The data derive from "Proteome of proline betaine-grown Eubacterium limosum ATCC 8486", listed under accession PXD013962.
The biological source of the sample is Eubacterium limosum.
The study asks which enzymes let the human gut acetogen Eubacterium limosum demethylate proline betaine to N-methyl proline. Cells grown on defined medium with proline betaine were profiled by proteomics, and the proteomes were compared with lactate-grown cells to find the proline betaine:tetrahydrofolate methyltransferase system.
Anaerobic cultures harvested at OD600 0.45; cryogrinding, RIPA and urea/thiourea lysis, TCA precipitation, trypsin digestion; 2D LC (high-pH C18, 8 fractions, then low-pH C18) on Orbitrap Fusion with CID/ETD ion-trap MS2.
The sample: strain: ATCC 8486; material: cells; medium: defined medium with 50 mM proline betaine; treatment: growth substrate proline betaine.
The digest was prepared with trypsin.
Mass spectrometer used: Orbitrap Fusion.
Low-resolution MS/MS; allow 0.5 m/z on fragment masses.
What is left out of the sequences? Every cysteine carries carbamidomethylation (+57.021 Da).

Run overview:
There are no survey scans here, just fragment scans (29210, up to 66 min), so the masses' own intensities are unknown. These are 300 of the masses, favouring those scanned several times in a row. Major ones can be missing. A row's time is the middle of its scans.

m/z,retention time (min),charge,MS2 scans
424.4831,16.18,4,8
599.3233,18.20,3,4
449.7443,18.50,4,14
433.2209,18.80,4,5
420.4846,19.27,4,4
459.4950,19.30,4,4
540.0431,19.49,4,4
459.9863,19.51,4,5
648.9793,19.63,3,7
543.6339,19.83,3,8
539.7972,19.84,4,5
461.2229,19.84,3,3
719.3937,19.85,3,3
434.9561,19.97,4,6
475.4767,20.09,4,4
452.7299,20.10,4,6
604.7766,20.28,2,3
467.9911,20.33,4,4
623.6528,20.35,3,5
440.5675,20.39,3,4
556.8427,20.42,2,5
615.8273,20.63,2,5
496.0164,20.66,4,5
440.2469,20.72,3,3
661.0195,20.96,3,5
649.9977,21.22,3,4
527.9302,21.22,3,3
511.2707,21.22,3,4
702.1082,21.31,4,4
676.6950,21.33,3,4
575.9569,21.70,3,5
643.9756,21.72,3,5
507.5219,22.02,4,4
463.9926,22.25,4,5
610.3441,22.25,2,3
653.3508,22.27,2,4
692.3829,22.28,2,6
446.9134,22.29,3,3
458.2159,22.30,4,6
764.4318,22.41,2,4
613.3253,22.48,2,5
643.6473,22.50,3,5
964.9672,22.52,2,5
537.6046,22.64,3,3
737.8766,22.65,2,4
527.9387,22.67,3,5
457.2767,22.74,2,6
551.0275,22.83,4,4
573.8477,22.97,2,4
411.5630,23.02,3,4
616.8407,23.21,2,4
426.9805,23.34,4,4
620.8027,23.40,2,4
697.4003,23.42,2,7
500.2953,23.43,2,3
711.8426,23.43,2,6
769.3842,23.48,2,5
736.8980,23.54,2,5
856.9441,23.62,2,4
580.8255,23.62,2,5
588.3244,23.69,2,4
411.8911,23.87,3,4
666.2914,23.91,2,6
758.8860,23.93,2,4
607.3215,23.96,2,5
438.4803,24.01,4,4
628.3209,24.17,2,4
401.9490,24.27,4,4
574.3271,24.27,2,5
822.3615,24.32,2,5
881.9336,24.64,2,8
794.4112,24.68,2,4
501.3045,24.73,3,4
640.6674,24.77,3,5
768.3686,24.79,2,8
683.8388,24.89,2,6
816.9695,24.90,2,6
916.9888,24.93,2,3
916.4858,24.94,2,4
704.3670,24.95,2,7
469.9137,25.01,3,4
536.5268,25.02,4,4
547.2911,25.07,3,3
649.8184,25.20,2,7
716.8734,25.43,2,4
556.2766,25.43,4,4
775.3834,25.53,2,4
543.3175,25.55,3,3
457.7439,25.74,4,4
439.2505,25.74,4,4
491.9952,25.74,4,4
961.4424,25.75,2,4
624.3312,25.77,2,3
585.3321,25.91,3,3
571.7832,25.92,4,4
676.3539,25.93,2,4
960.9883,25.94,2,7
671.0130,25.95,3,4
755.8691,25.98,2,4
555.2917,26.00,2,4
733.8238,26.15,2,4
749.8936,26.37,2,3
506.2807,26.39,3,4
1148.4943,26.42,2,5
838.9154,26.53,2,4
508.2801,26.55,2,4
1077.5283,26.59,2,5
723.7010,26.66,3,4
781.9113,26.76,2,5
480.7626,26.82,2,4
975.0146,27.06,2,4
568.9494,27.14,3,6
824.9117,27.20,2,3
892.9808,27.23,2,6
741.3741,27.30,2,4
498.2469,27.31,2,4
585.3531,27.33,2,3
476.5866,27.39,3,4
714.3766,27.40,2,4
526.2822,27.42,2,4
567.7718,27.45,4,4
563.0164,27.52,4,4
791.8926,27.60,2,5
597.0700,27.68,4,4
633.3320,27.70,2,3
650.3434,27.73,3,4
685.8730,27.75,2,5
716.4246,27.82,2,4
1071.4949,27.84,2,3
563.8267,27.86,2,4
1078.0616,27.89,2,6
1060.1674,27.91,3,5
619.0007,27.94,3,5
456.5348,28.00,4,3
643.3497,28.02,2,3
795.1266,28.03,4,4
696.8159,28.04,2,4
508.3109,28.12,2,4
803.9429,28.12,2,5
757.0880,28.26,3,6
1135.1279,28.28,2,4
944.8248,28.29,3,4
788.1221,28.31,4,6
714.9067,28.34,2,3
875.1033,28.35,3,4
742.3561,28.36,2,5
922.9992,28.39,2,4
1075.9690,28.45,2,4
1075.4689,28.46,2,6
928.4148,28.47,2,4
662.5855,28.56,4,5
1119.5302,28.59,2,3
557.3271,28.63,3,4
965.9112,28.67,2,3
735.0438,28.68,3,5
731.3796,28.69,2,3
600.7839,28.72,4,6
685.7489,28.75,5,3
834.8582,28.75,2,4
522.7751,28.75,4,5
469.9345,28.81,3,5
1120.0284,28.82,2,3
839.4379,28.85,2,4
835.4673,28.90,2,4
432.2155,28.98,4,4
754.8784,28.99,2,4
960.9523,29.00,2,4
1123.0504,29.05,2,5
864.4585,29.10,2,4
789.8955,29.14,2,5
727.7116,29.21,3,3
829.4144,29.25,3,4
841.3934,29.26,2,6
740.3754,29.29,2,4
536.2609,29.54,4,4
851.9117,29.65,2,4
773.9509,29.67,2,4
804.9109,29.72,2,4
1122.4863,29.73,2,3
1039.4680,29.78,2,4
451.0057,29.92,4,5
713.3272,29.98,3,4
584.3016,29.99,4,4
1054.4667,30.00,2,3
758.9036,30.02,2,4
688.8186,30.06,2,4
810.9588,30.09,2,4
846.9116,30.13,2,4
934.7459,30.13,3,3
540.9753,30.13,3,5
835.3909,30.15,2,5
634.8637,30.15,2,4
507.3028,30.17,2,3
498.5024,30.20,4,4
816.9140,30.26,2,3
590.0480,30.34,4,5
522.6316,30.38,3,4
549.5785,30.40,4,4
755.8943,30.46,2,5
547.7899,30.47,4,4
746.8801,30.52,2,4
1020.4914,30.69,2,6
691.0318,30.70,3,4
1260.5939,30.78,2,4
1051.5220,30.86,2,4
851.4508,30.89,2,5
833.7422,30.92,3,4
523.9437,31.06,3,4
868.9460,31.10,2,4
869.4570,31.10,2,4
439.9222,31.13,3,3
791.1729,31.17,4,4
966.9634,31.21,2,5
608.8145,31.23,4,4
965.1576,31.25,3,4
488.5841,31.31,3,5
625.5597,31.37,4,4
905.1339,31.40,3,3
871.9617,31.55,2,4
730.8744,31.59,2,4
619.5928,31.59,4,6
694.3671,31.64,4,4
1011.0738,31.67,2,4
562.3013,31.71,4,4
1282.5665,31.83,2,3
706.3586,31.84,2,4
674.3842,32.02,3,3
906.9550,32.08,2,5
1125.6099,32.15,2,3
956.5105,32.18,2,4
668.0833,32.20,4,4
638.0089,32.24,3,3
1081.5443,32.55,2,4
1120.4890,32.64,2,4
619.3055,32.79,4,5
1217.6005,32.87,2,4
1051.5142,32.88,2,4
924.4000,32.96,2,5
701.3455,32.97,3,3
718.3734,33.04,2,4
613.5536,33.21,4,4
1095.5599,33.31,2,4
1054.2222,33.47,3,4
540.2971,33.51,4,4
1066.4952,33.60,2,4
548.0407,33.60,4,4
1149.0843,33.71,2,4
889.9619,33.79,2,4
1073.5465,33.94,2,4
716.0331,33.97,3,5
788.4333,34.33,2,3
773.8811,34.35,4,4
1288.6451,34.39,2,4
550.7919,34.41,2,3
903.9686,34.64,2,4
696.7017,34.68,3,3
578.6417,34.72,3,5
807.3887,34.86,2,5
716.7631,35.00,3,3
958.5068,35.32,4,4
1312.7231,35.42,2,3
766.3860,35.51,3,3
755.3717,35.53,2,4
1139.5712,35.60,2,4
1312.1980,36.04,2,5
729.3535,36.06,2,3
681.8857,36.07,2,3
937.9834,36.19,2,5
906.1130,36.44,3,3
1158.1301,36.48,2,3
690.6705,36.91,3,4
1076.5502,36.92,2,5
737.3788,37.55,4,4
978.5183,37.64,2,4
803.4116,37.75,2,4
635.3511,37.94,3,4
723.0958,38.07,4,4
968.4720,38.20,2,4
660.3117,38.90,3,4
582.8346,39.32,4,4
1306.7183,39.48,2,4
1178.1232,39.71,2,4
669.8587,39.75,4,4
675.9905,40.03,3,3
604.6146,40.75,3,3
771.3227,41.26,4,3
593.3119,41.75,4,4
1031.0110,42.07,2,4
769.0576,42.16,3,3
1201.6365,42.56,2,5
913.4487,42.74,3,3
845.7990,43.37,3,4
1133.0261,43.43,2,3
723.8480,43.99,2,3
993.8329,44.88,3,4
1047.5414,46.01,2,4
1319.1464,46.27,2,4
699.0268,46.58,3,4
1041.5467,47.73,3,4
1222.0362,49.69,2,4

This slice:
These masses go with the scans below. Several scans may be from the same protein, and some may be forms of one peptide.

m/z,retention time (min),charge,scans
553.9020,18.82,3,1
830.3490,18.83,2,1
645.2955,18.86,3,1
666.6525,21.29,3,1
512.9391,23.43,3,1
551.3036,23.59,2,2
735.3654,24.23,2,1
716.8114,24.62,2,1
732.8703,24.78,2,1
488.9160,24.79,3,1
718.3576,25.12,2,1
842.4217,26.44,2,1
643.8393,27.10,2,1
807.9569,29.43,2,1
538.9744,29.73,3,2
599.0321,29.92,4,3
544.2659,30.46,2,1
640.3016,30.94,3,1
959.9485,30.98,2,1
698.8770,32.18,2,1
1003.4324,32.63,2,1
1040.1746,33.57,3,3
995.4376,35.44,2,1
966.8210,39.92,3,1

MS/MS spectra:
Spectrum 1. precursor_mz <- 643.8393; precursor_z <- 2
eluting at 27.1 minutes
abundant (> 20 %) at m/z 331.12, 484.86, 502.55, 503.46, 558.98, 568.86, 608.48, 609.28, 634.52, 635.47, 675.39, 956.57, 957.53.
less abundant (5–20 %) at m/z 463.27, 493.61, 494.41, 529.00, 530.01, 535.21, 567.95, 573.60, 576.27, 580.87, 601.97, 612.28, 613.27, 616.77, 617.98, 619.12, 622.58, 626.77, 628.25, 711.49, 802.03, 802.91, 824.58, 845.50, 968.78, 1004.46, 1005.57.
Call: VACPALVLCGAR [highly likely, 90%]
From: Alpha/beta hydrolase (PTZ04_08590, A0ABT5UN12)
Fragment assignments: 331.12 = b3, 463.27 = y4, 558.98 = y10++, 576.27 = y5, 612.28 = b6, 634.52 = p-H2O++, 675.39 = y6, 711.49 = b7, 824.58 = b8, 956.57 = y9, 957.53 = y9 isotope

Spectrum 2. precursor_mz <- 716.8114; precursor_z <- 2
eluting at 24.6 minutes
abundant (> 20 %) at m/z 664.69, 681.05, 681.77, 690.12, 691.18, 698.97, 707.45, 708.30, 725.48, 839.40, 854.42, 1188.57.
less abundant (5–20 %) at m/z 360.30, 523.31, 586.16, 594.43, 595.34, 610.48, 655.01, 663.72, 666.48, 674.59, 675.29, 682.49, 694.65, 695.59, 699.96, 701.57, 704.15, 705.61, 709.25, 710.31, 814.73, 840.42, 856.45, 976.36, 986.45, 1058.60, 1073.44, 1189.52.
Call: MIDSFNN[Deamidated]SYGQR [more likely than not, 70%]; MIDSFN[Deamidated]NSYGQR [less likely, 30%]
From: Fuculose phosphate aldolase (B2M23_01225, A0AAC9QRC3)
Fragment assignments (top candidate): 360.30 = y3 or b3, 523.31 = y4, 594.43 = b5, 610.48 = y5, 707.45 = p-H2O++, 725.48 = y6, 839.40 = y7, 840.42 = y7 isotope, 986.45 = y8, 1073.44 = y9 or b9, 1188.57 = y10, 1189.52 = y10 isotope

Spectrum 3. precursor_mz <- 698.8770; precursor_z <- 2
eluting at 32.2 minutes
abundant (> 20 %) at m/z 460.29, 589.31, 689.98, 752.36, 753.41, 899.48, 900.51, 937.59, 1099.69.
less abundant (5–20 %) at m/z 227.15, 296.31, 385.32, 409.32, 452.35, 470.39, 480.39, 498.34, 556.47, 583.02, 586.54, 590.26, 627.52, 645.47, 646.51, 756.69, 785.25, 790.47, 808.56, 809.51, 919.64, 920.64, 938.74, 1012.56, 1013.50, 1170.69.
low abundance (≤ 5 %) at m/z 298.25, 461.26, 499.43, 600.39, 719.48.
Call: LLASLFYEPSTR [almost certain, 99%]
From: Aspartate carbamoyltransferase (pyrB, A0AAC9W2I9)
Fragment assignments: 227.15 = b2, 298.25 = b3, 385.32 = b4, 460.29 = y4, 461.26 = y4 isotope, 470.39 = a5, 480.39 = b5-H2O, 498.34 = b5, 499.43 = b5 isotope, 589.31 = y5, 590.26 = y5 isotope, 627.52 = b6-H2O, 645.47 = b6, 646.51 = b6 isotope, 689.98 = p-H2O++, 752.36 = y6, 753.41 = y6 isotope, 790.47 = b7-H2O, 808.56 = b7, 809.51 = b7 isotope, 899.48 = y7, 900.51 = y7 isotope, 919.64 = b8-H2O, 920.64 = b8-H2O isotope, 937.59 = b8, 938.74 = b8 isotope, 1012.56 = y8, 1013.50 = y8 isotope, 1099.69 = y9, 1170.69 = y10

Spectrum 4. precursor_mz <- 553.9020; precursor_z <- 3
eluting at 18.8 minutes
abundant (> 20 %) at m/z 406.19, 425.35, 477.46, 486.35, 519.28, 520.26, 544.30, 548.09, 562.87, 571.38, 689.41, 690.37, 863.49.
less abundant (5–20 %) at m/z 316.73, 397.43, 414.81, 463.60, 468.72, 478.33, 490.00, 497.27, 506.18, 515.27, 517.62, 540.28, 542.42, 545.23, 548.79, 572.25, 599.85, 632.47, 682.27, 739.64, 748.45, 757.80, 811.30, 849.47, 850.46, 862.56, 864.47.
Call: AHDEN[Deamidated]NECGIGDTVK [about even, 45%]; AHDENN[Deamidated]ECGIGDTVK [about even, 40%]
From: Small ribosomal subunit protein uS17 (rpsQ, A0AAC9QT18)
Fragment assignments (top candidate): 316.73 = y6++, 406.19 = b7++, 425.35 = y8++, 486.35 = b8++, 490.00 = y9++, 519.28 = y5, 520.26 = y5 isotope, 540.28 = a5, 548.09 = p-H2O+++, 571.38 = b10++, 599.85 = b11++, 632.47 = y6, 682.27 = b6, 689.41 = y7, 690.37 = y7 isotope, 748.45 = b14-H2O++, 811.30 = b7, 849.47 = y8, 850.46 = y8 isotope

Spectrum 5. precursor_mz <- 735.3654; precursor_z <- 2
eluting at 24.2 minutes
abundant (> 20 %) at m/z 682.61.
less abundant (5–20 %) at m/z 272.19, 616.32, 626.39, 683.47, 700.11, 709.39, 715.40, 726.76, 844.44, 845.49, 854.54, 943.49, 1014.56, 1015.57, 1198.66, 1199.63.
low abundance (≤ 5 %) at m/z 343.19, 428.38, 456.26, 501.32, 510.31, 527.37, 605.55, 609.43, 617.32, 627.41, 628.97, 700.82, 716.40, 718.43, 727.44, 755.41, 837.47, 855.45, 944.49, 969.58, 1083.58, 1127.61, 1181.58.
Call: VNEIAVEVDNDPR [almost certain, 99%]
From: Aspartate carbamoyltransferase (pyrB, A0AAC9W2I9)
Fragment assignments: 272.19 = y2, 343.19 = b3, 456.26 = b4, 501.32 = y4, 510.31 = b5-NH3, 527.37 = b5, 609.43 = b6-NH3, 616.32 = y5, 617.32 = y5 isotope, 626.39 = b6, 627.41 = b6 isotope, 715.40 = y6, 716.40 = y6 isotope, 727.44 = a7, 755.41 = b7, 837.47 = b8-NH3, 844.44 = y7, 845.49 = y7 isotope, 854.54 = b8, 855.45 = b8 isotope, 943.49 = y8, 944.49 = y8 isotope, 969.58 = b9, 1014.56 = y9, 1015.57 = y9 isotope, 1083.58 = b10, 1127.61 = y10, 1181.58 = b11-NH3, 1198.66 = b11, 1199.63 = b11 isotope

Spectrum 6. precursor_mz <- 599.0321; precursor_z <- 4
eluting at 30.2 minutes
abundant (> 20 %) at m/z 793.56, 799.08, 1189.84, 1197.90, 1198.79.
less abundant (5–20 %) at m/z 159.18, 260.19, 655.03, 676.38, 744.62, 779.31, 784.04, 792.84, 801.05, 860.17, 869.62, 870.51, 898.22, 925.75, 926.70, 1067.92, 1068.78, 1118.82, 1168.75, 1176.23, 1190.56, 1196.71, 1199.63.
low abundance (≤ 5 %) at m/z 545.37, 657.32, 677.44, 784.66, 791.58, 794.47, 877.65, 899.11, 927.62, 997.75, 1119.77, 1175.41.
Call: no confident match

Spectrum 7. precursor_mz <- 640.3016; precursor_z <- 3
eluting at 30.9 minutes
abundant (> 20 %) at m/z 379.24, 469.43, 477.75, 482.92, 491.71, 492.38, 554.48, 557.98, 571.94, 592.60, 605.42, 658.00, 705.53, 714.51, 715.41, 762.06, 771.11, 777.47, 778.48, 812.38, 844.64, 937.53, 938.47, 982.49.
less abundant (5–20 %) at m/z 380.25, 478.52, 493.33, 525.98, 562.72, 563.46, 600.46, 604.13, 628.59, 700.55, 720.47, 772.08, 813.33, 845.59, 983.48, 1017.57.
Call: GSCDGHVVGLCGDLLFGR [almost certain, 99%]
From: Aspartate carbamoyltransferase (pyrB, A0AAC9W2I9)
Fragment assignments: 379.24 = y3, 380.25 = y3 isotope, 469.43 = y8++, 482.92 = b10-H2O++, 491.71 = b10++, 492.38 = y4, 493.33 = y4 isotope, 525.98 = y9++, 554.48 = y10++, 571.94 = b11++, 592.60 = y16+++, 600.46 = b12++, 604.13 = y11++, 605.42 = y5, 658.00 = b13++, 705.53 = b14-H2O++, 714.51 = b14++, 720.47 = y6, 762.06 = b15-H2O++, 771.11 = b15++, 777.47 = y7, 778.48 = y7 isotope, 812.38 = b8, 813.33 = b8 isotope, 844.64 = b16++, 937.53 = y8, 938.47 = y8 isotope, 982.49 = b10, 983.48 = b10 isotope

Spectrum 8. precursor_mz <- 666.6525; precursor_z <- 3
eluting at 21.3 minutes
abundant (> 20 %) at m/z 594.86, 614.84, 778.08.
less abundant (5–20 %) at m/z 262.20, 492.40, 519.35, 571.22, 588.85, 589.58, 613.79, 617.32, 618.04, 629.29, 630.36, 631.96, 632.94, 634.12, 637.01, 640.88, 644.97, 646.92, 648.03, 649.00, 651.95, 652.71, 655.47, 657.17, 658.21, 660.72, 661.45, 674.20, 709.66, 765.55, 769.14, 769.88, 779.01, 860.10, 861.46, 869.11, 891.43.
Call: TDAGVHALGQSANFHTESR [almost certain, 99%]
From: tRNA pseudouridine synthase A (truA, A0ABT5UUW6)
Fragment assignments: 262.20 = y2, 492.40 = y4, 519.35 = b11++ or y14+++, 571.22 = y16+++, 588.85 = y10++, 594.86 = y17+++, 617.32 = y11++, 629.29 = y5, 660.72 = p-H2O+++, 674.20 = y12++, 709.66 = y13++, 765.55 = b8, 778.08 = y14++, 860.10 = b17-H2O++, 869.11 = b17++, 891.43 = y17++

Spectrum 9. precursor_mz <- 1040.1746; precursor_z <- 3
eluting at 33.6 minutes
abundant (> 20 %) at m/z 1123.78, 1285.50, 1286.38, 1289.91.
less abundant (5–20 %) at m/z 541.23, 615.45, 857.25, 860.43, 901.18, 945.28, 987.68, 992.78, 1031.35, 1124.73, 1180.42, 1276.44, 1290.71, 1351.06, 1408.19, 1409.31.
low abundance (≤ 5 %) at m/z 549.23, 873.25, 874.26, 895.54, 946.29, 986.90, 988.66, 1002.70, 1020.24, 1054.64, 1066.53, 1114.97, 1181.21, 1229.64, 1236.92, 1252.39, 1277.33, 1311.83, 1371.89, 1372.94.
Call: AACDMPIINAGDGGHEHPTQTLTDLLTIR isolated at M+1 [highly likely, 90%]
From: Aspartate carbamoyltransferase (pyrB, A0AAC9W2I9)
Fragment assignments: 549.23 = b5, 901.18 = y25+++, 945.28 = y17++, 992.78 = y27+++, 1002.70 = y18++, 1031.35 = y19++, 1066.53 = y20++, 1123.78 = y21++, 1180.42 = y22++, 1229.64 = b12, 1236.92 = y23++, 1252.39 = b24++, 1285.50 = y24++, 1351.06 = y25++, 1371.89 = y12, 1372.94 = y12 isotope, 1408.19 = y26++

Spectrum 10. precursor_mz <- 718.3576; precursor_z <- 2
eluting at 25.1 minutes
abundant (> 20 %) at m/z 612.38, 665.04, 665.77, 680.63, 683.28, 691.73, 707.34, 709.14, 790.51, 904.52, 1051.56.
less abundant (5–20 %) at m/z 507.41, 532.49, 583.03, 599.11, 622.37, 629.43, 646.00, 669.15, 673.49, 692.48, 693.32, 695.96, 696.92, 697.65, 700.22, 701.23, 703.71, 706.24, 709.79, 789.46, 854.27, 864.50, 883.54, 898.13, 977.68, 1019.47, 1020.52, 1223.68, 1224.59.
Call: VIGFDNPAN[Deamidated]SSVSK [highly likely, 95%]
From: Aspartate carbamoyltransferase (pyrB, A0AAC9W2I9)
Fragment assignments: 507.41 = y5, 532.49 = b5, 612.38 = y12++, 622.37 = y6, 629.43 = b6-NH3, 669.15 = y13++, 693.32 = y7, 790.51 = y8, 904.52 = y9, 1019.47 = y10, 1020.52 = y10 isotope, 1223.68 = y12, 1224.59 = y12 isotope

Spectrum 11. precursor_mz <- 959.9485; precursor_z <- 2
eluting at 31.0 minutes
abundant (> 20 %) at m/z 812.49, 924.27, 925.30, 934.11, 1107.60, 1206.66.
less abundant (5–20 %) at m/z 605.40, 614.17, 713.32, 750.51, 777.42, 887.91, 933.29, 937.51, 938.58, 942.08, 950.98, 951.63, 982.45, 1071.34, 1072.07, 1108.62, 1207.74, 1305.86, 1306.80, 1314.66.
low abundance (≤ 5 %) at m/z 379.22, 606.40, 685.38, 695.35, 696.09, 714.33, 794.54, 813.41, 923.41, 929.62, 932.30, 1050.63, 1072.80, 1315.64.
Same neutral mass as scan 7, at another charge and at about the same time. Recurring here: scan 7's b8, b10, y3, y5, y7 and y8.
Call: GSCDGHVVGLCGDLLFGR [almost certain, 99%]
From: Aspartate carbamoyltransferase (pyrB, A0AAC9W2I9)
Fragment assignments: 379.22 = y3, 605.40 = y5, 606.40 = y5 isotope, 614.17 = b6, 685.38 = a7, 695.35 = b7-H2O, 713.32 = b7, 714.33 = b7 isotope, 750.51 = y14++, 777.42 = y7, 812.49 = b8, 813.41 = b8 isotope, 887.91 = y16++, 937.51 = y8, 938.58 = y8 isotope, 950.98 = p-H2O++, 982.45 = b10, 1050.63 = y9, 1107.60 = y10, 1108.62 = y10 isotope, 1206.66 = y11, 1207.74 = y11 isotope, 1305.86 = y12, 1306.80 = y12 isotope, 1314.66 = b13, 1315.64 = b13 isotope

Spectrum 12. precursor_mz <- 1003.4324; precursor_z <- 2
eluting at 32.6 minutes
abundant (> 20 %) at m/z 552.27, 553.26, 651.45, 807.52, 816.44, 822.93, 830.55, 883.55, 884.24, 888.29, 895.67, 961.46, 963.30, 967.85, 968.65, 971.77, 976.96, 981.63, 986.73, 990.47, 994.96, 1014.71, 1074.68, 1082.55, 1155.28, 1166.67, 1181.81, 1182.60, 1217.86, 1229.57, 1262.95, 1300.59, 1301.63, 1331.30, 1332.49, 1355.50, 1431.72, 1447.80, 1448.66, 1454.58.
Call: GGDDTLFAM[Oxidation]CDGVVTFER [highly likely, 90%]
From: Large ribosomal subunit protein bL27 (rpmA, A0A0U3FZ35)
Fragment assignments: 552.27 = y4, 553.26 = y4 isotope, 651.45 = y5, 807.52 = y7, 1082.55 = y9, 1229.57 = y10, 1300.59 = y11, 1301.63 = y11 isotope, 1355.50 = b13, 1447.80 = y12, 1448.66 = y12 isotope, 1454.58 = b14

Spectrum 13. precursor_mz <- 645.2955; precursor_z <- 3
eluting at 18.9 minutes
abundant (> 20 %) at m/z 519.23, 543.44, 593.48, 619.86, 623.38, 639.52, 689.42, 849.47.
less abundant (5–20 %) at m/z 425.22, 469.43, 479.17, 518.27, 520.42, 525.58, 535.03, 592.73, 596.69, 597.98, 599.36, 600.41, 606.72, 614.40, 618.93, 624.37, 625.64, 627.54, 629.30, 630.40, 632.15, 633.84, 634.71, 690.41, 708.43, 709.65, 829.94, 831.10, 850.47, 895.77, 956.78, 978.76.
Call: FKAHDENNECGIGDTVK [highly likely, 90%]
From: Small ribosomal subunit protein uS17 (rpsQ, A0AAC9QT18)
Fragment assignments: 425.22 = y8++, 519.23 = y5, 520.42 = y5 isotope, 543.44 = b9++, 599.36 = b5, 614.40 = y6-H2O or b10-H2O++, 623.38 = b10++, 639.52 = p-H2O+++, 689.42 = y7, 690.41 = y7 isotope, 708.43 = b12++, 829.94 = y15++, 849.47 = y8, 850.47 = y8 isotope

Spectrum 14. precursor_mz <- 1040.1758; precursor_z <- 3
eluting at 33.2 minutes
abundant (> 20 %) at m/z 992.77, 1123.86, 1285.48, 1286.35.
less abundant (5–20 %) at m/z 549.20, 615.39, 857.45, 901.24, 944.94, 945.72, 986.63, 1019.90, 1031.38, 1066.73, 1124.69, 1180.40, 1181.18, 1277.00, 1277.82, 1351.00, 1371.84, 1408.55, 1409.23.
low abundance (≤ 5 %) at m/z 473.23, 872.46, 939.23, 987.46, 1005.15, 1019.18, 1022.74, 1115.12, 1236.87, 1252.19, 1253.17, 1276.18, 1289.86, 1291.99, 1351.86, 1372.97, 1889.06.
Call: AACDMPIINAGDGGHEHPTQTLTDLLTIR isolated at M+1 [highly likely, 85%]
From: Aspartate carbamoyltransferase (pyrB, A0AAC9W2I9)
Fragment assignments: 549.20 = b5, 857.45 = y24+++, 872.46 = b8, 901.24 = y25+++, 939.23 = y26+++, 944.94 = y17++, 992.77 = y27+++, 1031.38 = y19++, 1066.73 = y20++, 1123.86 = y21++, 1180.40 = y22++, 1236.87 = y23++, 1252.19 = b24++, 1276.18 = y24-H2O++, 1285.48 = y24++, 1351.00 = y25++, 1371.84 = y12, 1372.97 = y12 isotope, 1408.55 = y26++, 1889.06 = y17

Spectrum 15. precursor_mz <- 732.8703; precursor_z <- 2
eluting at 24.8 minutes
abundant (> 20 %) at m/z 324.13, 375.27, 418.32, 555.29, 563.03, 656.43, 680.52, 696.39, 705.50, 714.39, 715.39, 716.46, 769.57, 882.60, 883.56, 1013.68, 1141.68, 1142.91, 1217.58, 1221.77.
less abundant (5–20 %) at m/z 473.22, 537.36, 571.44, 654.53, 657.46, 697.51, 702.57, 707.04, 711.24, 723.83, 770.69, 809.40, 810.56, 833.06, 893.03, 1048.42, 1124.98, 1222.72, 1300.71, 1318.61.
Call: YCQMLITHGLTK [almost certain, 99%]
From: Fuculose phosphate aldolase (B2M23_01225, A0AAC9QRC3)
Fragment assignments: 324.13 = b2, 418.32 = y4, 537.36 = y5-H2O, 555.29 = y5, 571.44 = y10++, 656.43 = y6, 657.46 = y6 isotope, 696.39 = b5, 697.51 = b5 isotope, 723.83 = p-H2O++, 769.57 = y7, 770.69 = y7 isotope, 809.40 = b6, 882.60 = y8, 883.56 = y8 isotope, 1013.68 = y9, 1141.68 = y10, 1217.58 = b10, 1300.71 = b11-H2O, 1318.61 = b11

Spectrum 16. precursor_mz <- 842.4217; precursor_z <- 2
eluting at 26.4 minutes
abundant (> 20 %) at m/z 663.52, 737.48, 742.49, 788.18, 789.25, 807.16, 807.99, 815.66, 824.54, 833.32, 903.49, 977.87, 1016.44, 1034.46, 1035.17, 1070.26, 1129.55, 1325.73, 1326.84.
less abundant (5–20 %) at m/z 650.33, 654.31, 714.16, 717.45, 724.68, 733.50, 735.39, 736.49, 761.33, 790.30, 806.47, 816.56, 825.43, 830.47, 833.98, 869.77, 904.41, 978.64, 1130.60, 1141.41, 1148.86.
Call: SIGTPVLLDHDEMTR [almost certain, 99%]
From: Fuculose phosphate aldolase (B2M23_01225, A0AAC9QRC3)
Fragment assignments: 650.33 = b7-H2O, 654.31 = y11-H2O++, 663.52 = y11++, 714.16 = y12++, 742.49 = y13++, 788.18 = y6, 833.32 = p-H2O++, 903.49 = y7, 904.41 = y7 isotope, 1016.44 = y8, 1129.55 = y9, 1325.73 = y11, 1326.84 = y11 isotope

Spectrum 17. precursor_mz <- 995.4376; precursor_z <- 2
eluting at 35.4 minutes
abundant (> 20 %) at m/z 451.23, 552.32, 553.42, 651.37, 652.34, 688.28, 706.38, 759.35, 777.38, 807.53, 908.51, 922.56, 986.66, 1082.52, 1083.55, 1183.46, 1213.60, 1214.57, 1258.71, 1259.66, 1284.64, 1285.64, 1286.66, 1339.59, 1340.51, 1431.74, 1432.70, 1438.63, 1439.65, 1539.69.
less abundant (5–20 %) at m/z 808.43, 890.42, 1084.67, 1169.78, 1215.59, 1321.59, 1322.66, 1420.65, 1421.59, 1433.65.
Relative to scan 12, this peptide measures about 15.99 Da lighter. The peaks in common include that scan's y4, y5, y7 and y9. Shifted by that mass: scan 12's b13 to 1339.59, b14 to 1438.63, y10 to 1213.60, y11 to 1284.64, y12 to 1431.74.
Call: GGDDTLFAMCDGVVTFER [almost certain, 99%]
From: Large ribosomal subunit protein bL27 (rpmA, A0A0U3FZ35)
Fragment assignments: 451.23 = y3, 552.32 = y4, 553.42 = y4 isotope, 651.37 = y5, 652.34 = y5 isotope, 688.28 = b7-H2O, 706.38 = b7, 759.35 = b8-H2O, 777.38 = b8, 807.53 = y7, 808.43 = y7 isotope, 890.42 = b9-H2O, 908.51 = b9, 922.56 = y8, 986.66 = p-H2O++, 1082.52 = y9, 1083.55 = y9 isotope, 1183.46 = b11, 1213.60 = y10, 1214.57 = y10 isotope, 1284.64 = y11, 1285.64 = y11 isotope, 1321.59 = b13-H2O, 1322.66 = b13-H2O isotope, 1339.59 = b13, 1340.51 = b13 isotope, 1420.65 = b14-H2O, 1421.59 = b14-H2O isotope, 1431.74 = y12, 1432.70 = y12 isotope, 1438.63 = b14, 1439.65 = b14 isotope, 1539.69 = b15

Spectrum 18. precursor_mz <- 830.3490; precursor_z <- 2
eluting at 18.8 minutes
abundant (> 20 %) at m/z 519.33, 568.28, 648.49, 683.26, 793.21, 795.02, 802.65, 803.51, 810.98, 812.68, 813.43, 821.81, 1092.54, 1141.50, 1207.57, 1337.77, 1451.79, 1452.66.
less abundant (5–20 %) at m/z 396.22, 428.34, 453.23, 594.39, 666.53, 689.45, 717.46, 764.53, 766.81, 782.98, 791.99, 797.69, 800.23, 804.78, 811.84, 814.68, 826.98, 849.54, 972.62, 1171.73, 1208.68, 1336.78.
Relative to scan 13, this peptide measures about 274.18 Da lighter. Shared peaks include scan 13's y5, y7 and y8.
Call: AHDEN[Deamidated]NECGIGDTVK [almost certain, 98%]
From: Small ribosomal subunit protein uS17 (rpsQ, A0AAC9QT18)
Fragment assignments: 453.23 = b4, 519.33 = y5, 568.28 = b5, 689.45 = y7, 717.46 = y13-H2O++, 795.02 = y14++, 821.81 = p-H2O++, 849.54 = y8, 1092.54 = y10, 1141.50 = b10, 1207.57 = y11, 1208.68 = y11 isotope, 1336.78 = y12, 1451.79 = y13, 1452.66 = y13 isotope

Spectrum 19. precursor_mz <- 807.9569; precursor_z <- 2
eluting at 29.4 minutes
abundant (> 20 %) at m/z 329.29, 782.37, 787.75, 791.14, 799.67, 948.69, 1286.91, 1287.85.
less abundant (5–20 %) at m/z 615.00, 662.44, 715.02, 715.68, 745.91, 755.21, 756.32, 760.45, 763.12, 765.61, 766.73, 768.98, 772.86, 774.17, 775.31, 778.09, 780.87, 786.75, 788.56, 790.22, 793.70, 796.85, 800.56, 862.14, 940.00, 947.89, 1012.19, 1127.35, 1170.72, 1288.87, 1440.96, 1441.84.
Call: RGDGQFVLAGNILVR [highly likely, 90%]
From: Large ribosomal subunit protein bL27 (rpmA, A0A0U3FZ35)
Fragment assignments: 329.29 = b3, 615.00 = b12++, 662.44 = b13-H2O++, 760.45 = b7, 1286.91 = y12, 1287.85 = y12 isotope, 1440.96 = b14, 1441.84 = b14 isotope

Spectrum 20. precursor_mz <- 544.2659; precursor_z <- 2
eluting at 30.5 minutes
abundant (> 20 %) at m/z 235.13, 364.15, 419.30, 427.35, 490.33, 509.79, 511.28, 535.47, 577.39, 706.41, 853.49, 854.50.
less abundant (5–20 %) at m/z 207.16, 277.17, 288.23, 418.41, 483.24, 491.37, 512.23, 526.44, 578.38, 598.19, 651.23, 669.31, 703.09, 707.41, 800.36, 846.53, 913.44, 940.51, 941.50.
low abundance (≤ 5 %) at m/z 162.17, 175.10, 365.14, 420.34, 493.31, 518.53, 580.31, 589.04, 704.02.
Call: FSFESAMLR [almost certain, 99%]
From: Aspartate carbamoyltransferase (pyrB, A0AAC9W2I9)
Fragment assignments: 175.10 = y1, 207.16 = a2, 235.13 = b2, 288.23 = y2, 364.15 = b3-H2O, 365.14 = b3-H2O isotope, 418.41 = y7-H2O++, 419.30 = y3, 420.34 = y3 isotope, 427.35 = y7++, 483.24 = a4, 490.33 = y4, 491.37 = y4 isotope, 493.31 = b4-H2O, 511.28 = b4, 512.23 = b4 isotope, 535.47 = p-H2O++, 577.39 = y5, 578.38 = y5 isotope, 580.31 = b5-H2O, 598.19 = b5, 651.23 = b6-H2O, 669.31 = b6, 706.41 = y6, 707.41 = y6 isotope, 800.36 = b7, 853.49 = y7, 854.50 = y7 isotope, 913.44 = b8, 940.51 = y8, 941.50 = y8 isotope

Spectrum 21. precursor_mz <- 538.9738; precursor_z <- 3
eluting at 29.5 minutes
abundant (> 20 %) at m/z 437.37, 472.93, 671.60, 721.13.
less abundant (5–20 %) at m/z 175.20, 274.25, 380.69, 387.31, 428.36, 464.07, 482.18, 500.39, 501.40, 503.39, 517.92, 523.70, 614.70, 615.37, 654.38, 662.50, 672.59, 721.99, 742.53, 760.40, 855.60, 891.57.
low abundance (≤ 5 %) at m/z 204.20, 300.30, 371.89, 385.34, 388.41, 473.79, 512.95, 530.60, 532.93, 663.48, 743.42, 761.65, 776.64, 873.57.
Call: RGDGQFVLAGNILVR [almost certain, 99%]
From: Large ribosomal subunit protein bL27 (rpmA, A0A0U3FZ35)
Fragment assignments: 175.20 = y1, 274.25 = y2, 380.69 = b7++, 387.31 = y3, 388.41 = y3 isotope, 428.36 = y8++ or b8-H2O++, 437.37 = b8++, 464.07 = b9-H2O++, 472.93 = b9++, 500.39 = y4, 501.40 = b10++, 662.50 = b13-H2O++, 671.60 = b13++ or y6, 721.13 = b14++ or y14-H2O++, 742.53 = y7, 760.40 = b7, 855.60 = y8, 873.57 = b8

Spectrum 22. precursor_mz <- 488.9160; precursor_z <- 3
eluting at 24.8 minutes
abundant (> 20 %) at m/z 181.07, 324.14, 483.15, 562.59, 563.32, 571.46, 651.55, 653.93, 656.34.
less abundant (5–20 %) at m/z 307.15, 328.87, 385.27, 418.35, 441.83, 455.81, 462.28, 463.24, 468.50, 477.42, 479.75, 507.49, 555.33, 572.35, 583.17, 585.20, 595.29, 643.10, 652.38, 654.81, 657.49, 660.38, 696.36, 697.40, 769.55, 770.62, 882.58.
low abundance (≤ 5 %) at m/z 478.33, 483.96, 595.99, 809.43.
The same neutral mass as scan 15, in a different charge state and at about the same time. Shared peaks include that scan's b5, b6, y4, y5, y6, y7, y8 and y10++.
Call: YCQMLITHGLTK [almost certain, 99%]
From: Fuculose phosphate aldolase (B2M23_01225, A0AAC9QRC3)
Fragment assignments: 181.07 = y3++, 324.14 = b2, 328.87 = y6++, 385.27 = y7++, 418.35 = y4, 441.83 = y8++, 455.81 = b7++, 483.15 = p-H2O+++, 507.49 = y9++, 555.33 = y5, 562.59 = y10-H2O++, 571.46 = y10++, 583.17 = b4, 651.55 = y11++, 656.34 = y6, 657.49 = y6 isotope, 696.36 = b5, 697.40 = b5 isotope, 769.55 = y7, 809.43 = b6, 882.58 = y8

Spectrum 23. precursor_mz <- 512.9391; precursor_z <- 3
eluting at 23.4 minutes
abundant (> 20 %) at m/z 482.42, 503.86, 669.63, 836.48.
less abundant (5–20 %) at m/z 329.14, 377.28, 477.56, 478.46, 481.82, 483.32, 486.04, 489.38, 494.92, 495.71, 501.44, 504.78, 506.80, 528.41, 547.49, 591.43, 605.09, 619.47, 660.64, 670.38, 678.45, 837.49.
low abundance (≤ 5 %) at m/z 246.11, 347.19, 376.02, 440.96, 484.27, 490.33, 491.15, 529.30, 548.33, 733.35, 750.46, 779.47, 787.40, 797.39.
Call: AKEDMIVMHPLPR [almost certain, 99%]
From: Aspartate carbamoyltransferase (pyrB, A0AAC9W2I9)
Fragment assignments: 329.14 = b3, 376.02 = y6++, 481.82 = y8++, 482.42 = y4, 483.32 = y4 isotope, 489.38 = y12+++, 528.41 = b9++, 547.49 = y9++, 605.09 = y10++, 619.47 = y5, 660.64 = y11-H2O++, 669.63 = y11++, 670.38 = b6-H2O, 750.46 = y6, 787.40 = b7

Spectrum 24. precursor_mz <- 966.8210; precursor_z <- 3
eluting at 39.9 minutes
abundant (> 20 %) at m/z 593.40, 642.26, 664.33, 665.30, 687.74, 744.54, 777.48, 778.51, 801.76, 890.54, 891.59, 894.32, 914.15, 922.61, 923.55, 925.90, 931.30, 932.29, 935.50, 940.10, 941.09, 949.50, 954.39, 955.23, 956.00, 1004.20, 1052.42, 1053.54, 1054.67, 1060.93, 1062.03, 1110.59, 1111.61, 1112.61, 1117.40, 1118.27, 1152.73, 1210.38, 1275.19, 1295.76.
Call: unassigned

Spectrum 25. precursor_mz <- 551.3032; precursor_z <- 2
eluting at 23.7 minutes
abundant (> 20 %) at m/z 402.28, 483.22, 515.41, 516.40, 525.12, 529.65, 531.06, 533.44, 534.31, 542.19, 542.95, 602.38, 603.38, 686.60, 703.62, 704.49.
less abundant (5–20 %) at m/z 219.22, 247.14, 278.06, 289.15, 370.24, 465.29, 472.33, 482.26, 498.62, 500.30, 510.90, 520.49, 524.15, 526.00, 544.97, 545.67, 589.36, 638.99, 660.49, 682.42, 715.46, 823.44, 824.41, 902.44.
Call: GTGGNISILNR [almost certain, 99%]
From: Fuculose phosphate aldolase (B2M23_01225, A0AAC9QRC3)
Fragment assignments: 289.15 = y2, 370.24 = b5-NH3, 402.28 = y3, 472.33 = y9++ or a6, 482.26 = b6-H2O, 483.22 = b6-NH3, 500.30 = b6, 515.41 = y4, 542.19 = p-H2O++, 602.38 = y5, 603.38 = y5 isotope, 682.42 = b8-H2O, 715.46 = y6

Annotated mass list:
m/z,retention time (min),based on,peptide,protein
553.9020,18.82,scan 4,AHDEN[Deamidated]NECGIGDTVK (site uncertain),rpsQ
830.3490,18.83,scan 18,AHDEN[Deamidated]NECGIGDTVK,rpsQ
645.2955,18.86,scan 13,FKAHDENNECGIGDTVK,rpsQ
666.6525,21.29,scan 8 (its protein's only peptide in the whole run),TDAGVHALGQSANFHTESR,truA (rests on one peptide)
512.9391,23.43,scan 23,AKEDMIVMHPLPR,pyrB
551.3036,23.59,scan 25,GTGGNISILNR,Fuculose phosphate aldolase (A0AAC9QRC3)
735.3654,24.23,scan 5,VNEIAVEVDNDPR,pyrB
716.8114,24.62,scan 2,MIDSFNN[Deamidated]SYGQR (site uncertain),Fuculose phosphate aldolase (A0AAC9QRC3)
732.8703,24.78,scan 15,YCQMLITHGLTK,Fuculose phosphate aldolase (A0AAC9QRC3)
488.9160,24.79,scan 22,YCQMLITHGLTK,Fuculose phosphate aldolase (A0AAC9QRC3)
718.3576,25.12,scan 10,VIGFDNPAN[Deamidated]SSVSK,pyrB
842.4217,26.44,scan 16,SIGTPVLLDHDEMTR,Fuculose phosphate aldolase (A0AAC9QRC3)
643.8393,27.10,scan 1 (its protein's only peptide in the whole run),VACPALVLCGAR,Alpha/beta hydrolase (A0ABT5UN12) (rests on one peptide)
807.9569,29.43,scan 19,RGDGQFVLAGNILVR,rpmA
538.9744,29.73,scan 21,RGDGQFVLAGNILVR,rpmA
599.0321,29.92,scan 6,no label,-
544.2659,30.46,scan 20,FSFESAMLR,pyrB
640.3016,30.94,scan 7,GSCDGHVVGLCGDLLFGR,pyrB
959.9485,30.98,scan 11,GSCDGHVVGLCGDLLFGR,pyrB
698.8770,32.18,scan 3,LLASLFYEPSTR,pyrB
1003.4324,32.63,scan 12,GGDDTLFAM[Oxidation]CDGVVTFER,rpmA
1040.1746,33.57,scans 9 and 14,AACDMPIINAGDGGHEHPTQTLTDLLTIR isolated at M+1,pyrB
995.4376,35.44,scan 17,GGDDTLFAMCDGVVTFER,rpmA
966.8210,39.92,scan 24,no label,-

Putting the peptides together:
- Scans 2, 15, 16, 22 and 25: 4 peptides of Fuculose phosphate aldolase (B2M23_01225, A0AAC9QRC3). These scans cover residues 13-35 and 188-214 of its 220 residues.
- Scans 3, 5, 7, 9, 10, 11, 14, 20 and 23: 7 peptides of Aspartate carbamoyltransferase (pyrB, A0AAC9W2I9). These scans cover residues 43-54, 57-65, 70-83, 117-145, 149-166 and 255-280 of its 308 residues.
- Scans 4, 13 and 18: 2 peptides of Small ribosomal subunit protein uS17 (rpsQ, A0AAC9QT18). These scans cover residues 45-61 of its 84 residues.
- Scans 12, 17, 19 and 21: 2 peptides of Large ribosomal subunit protein bL27 (rpmA, A0A0U3FZ35). These scans cover residues 33-47 and 62-79 of its 95 residues.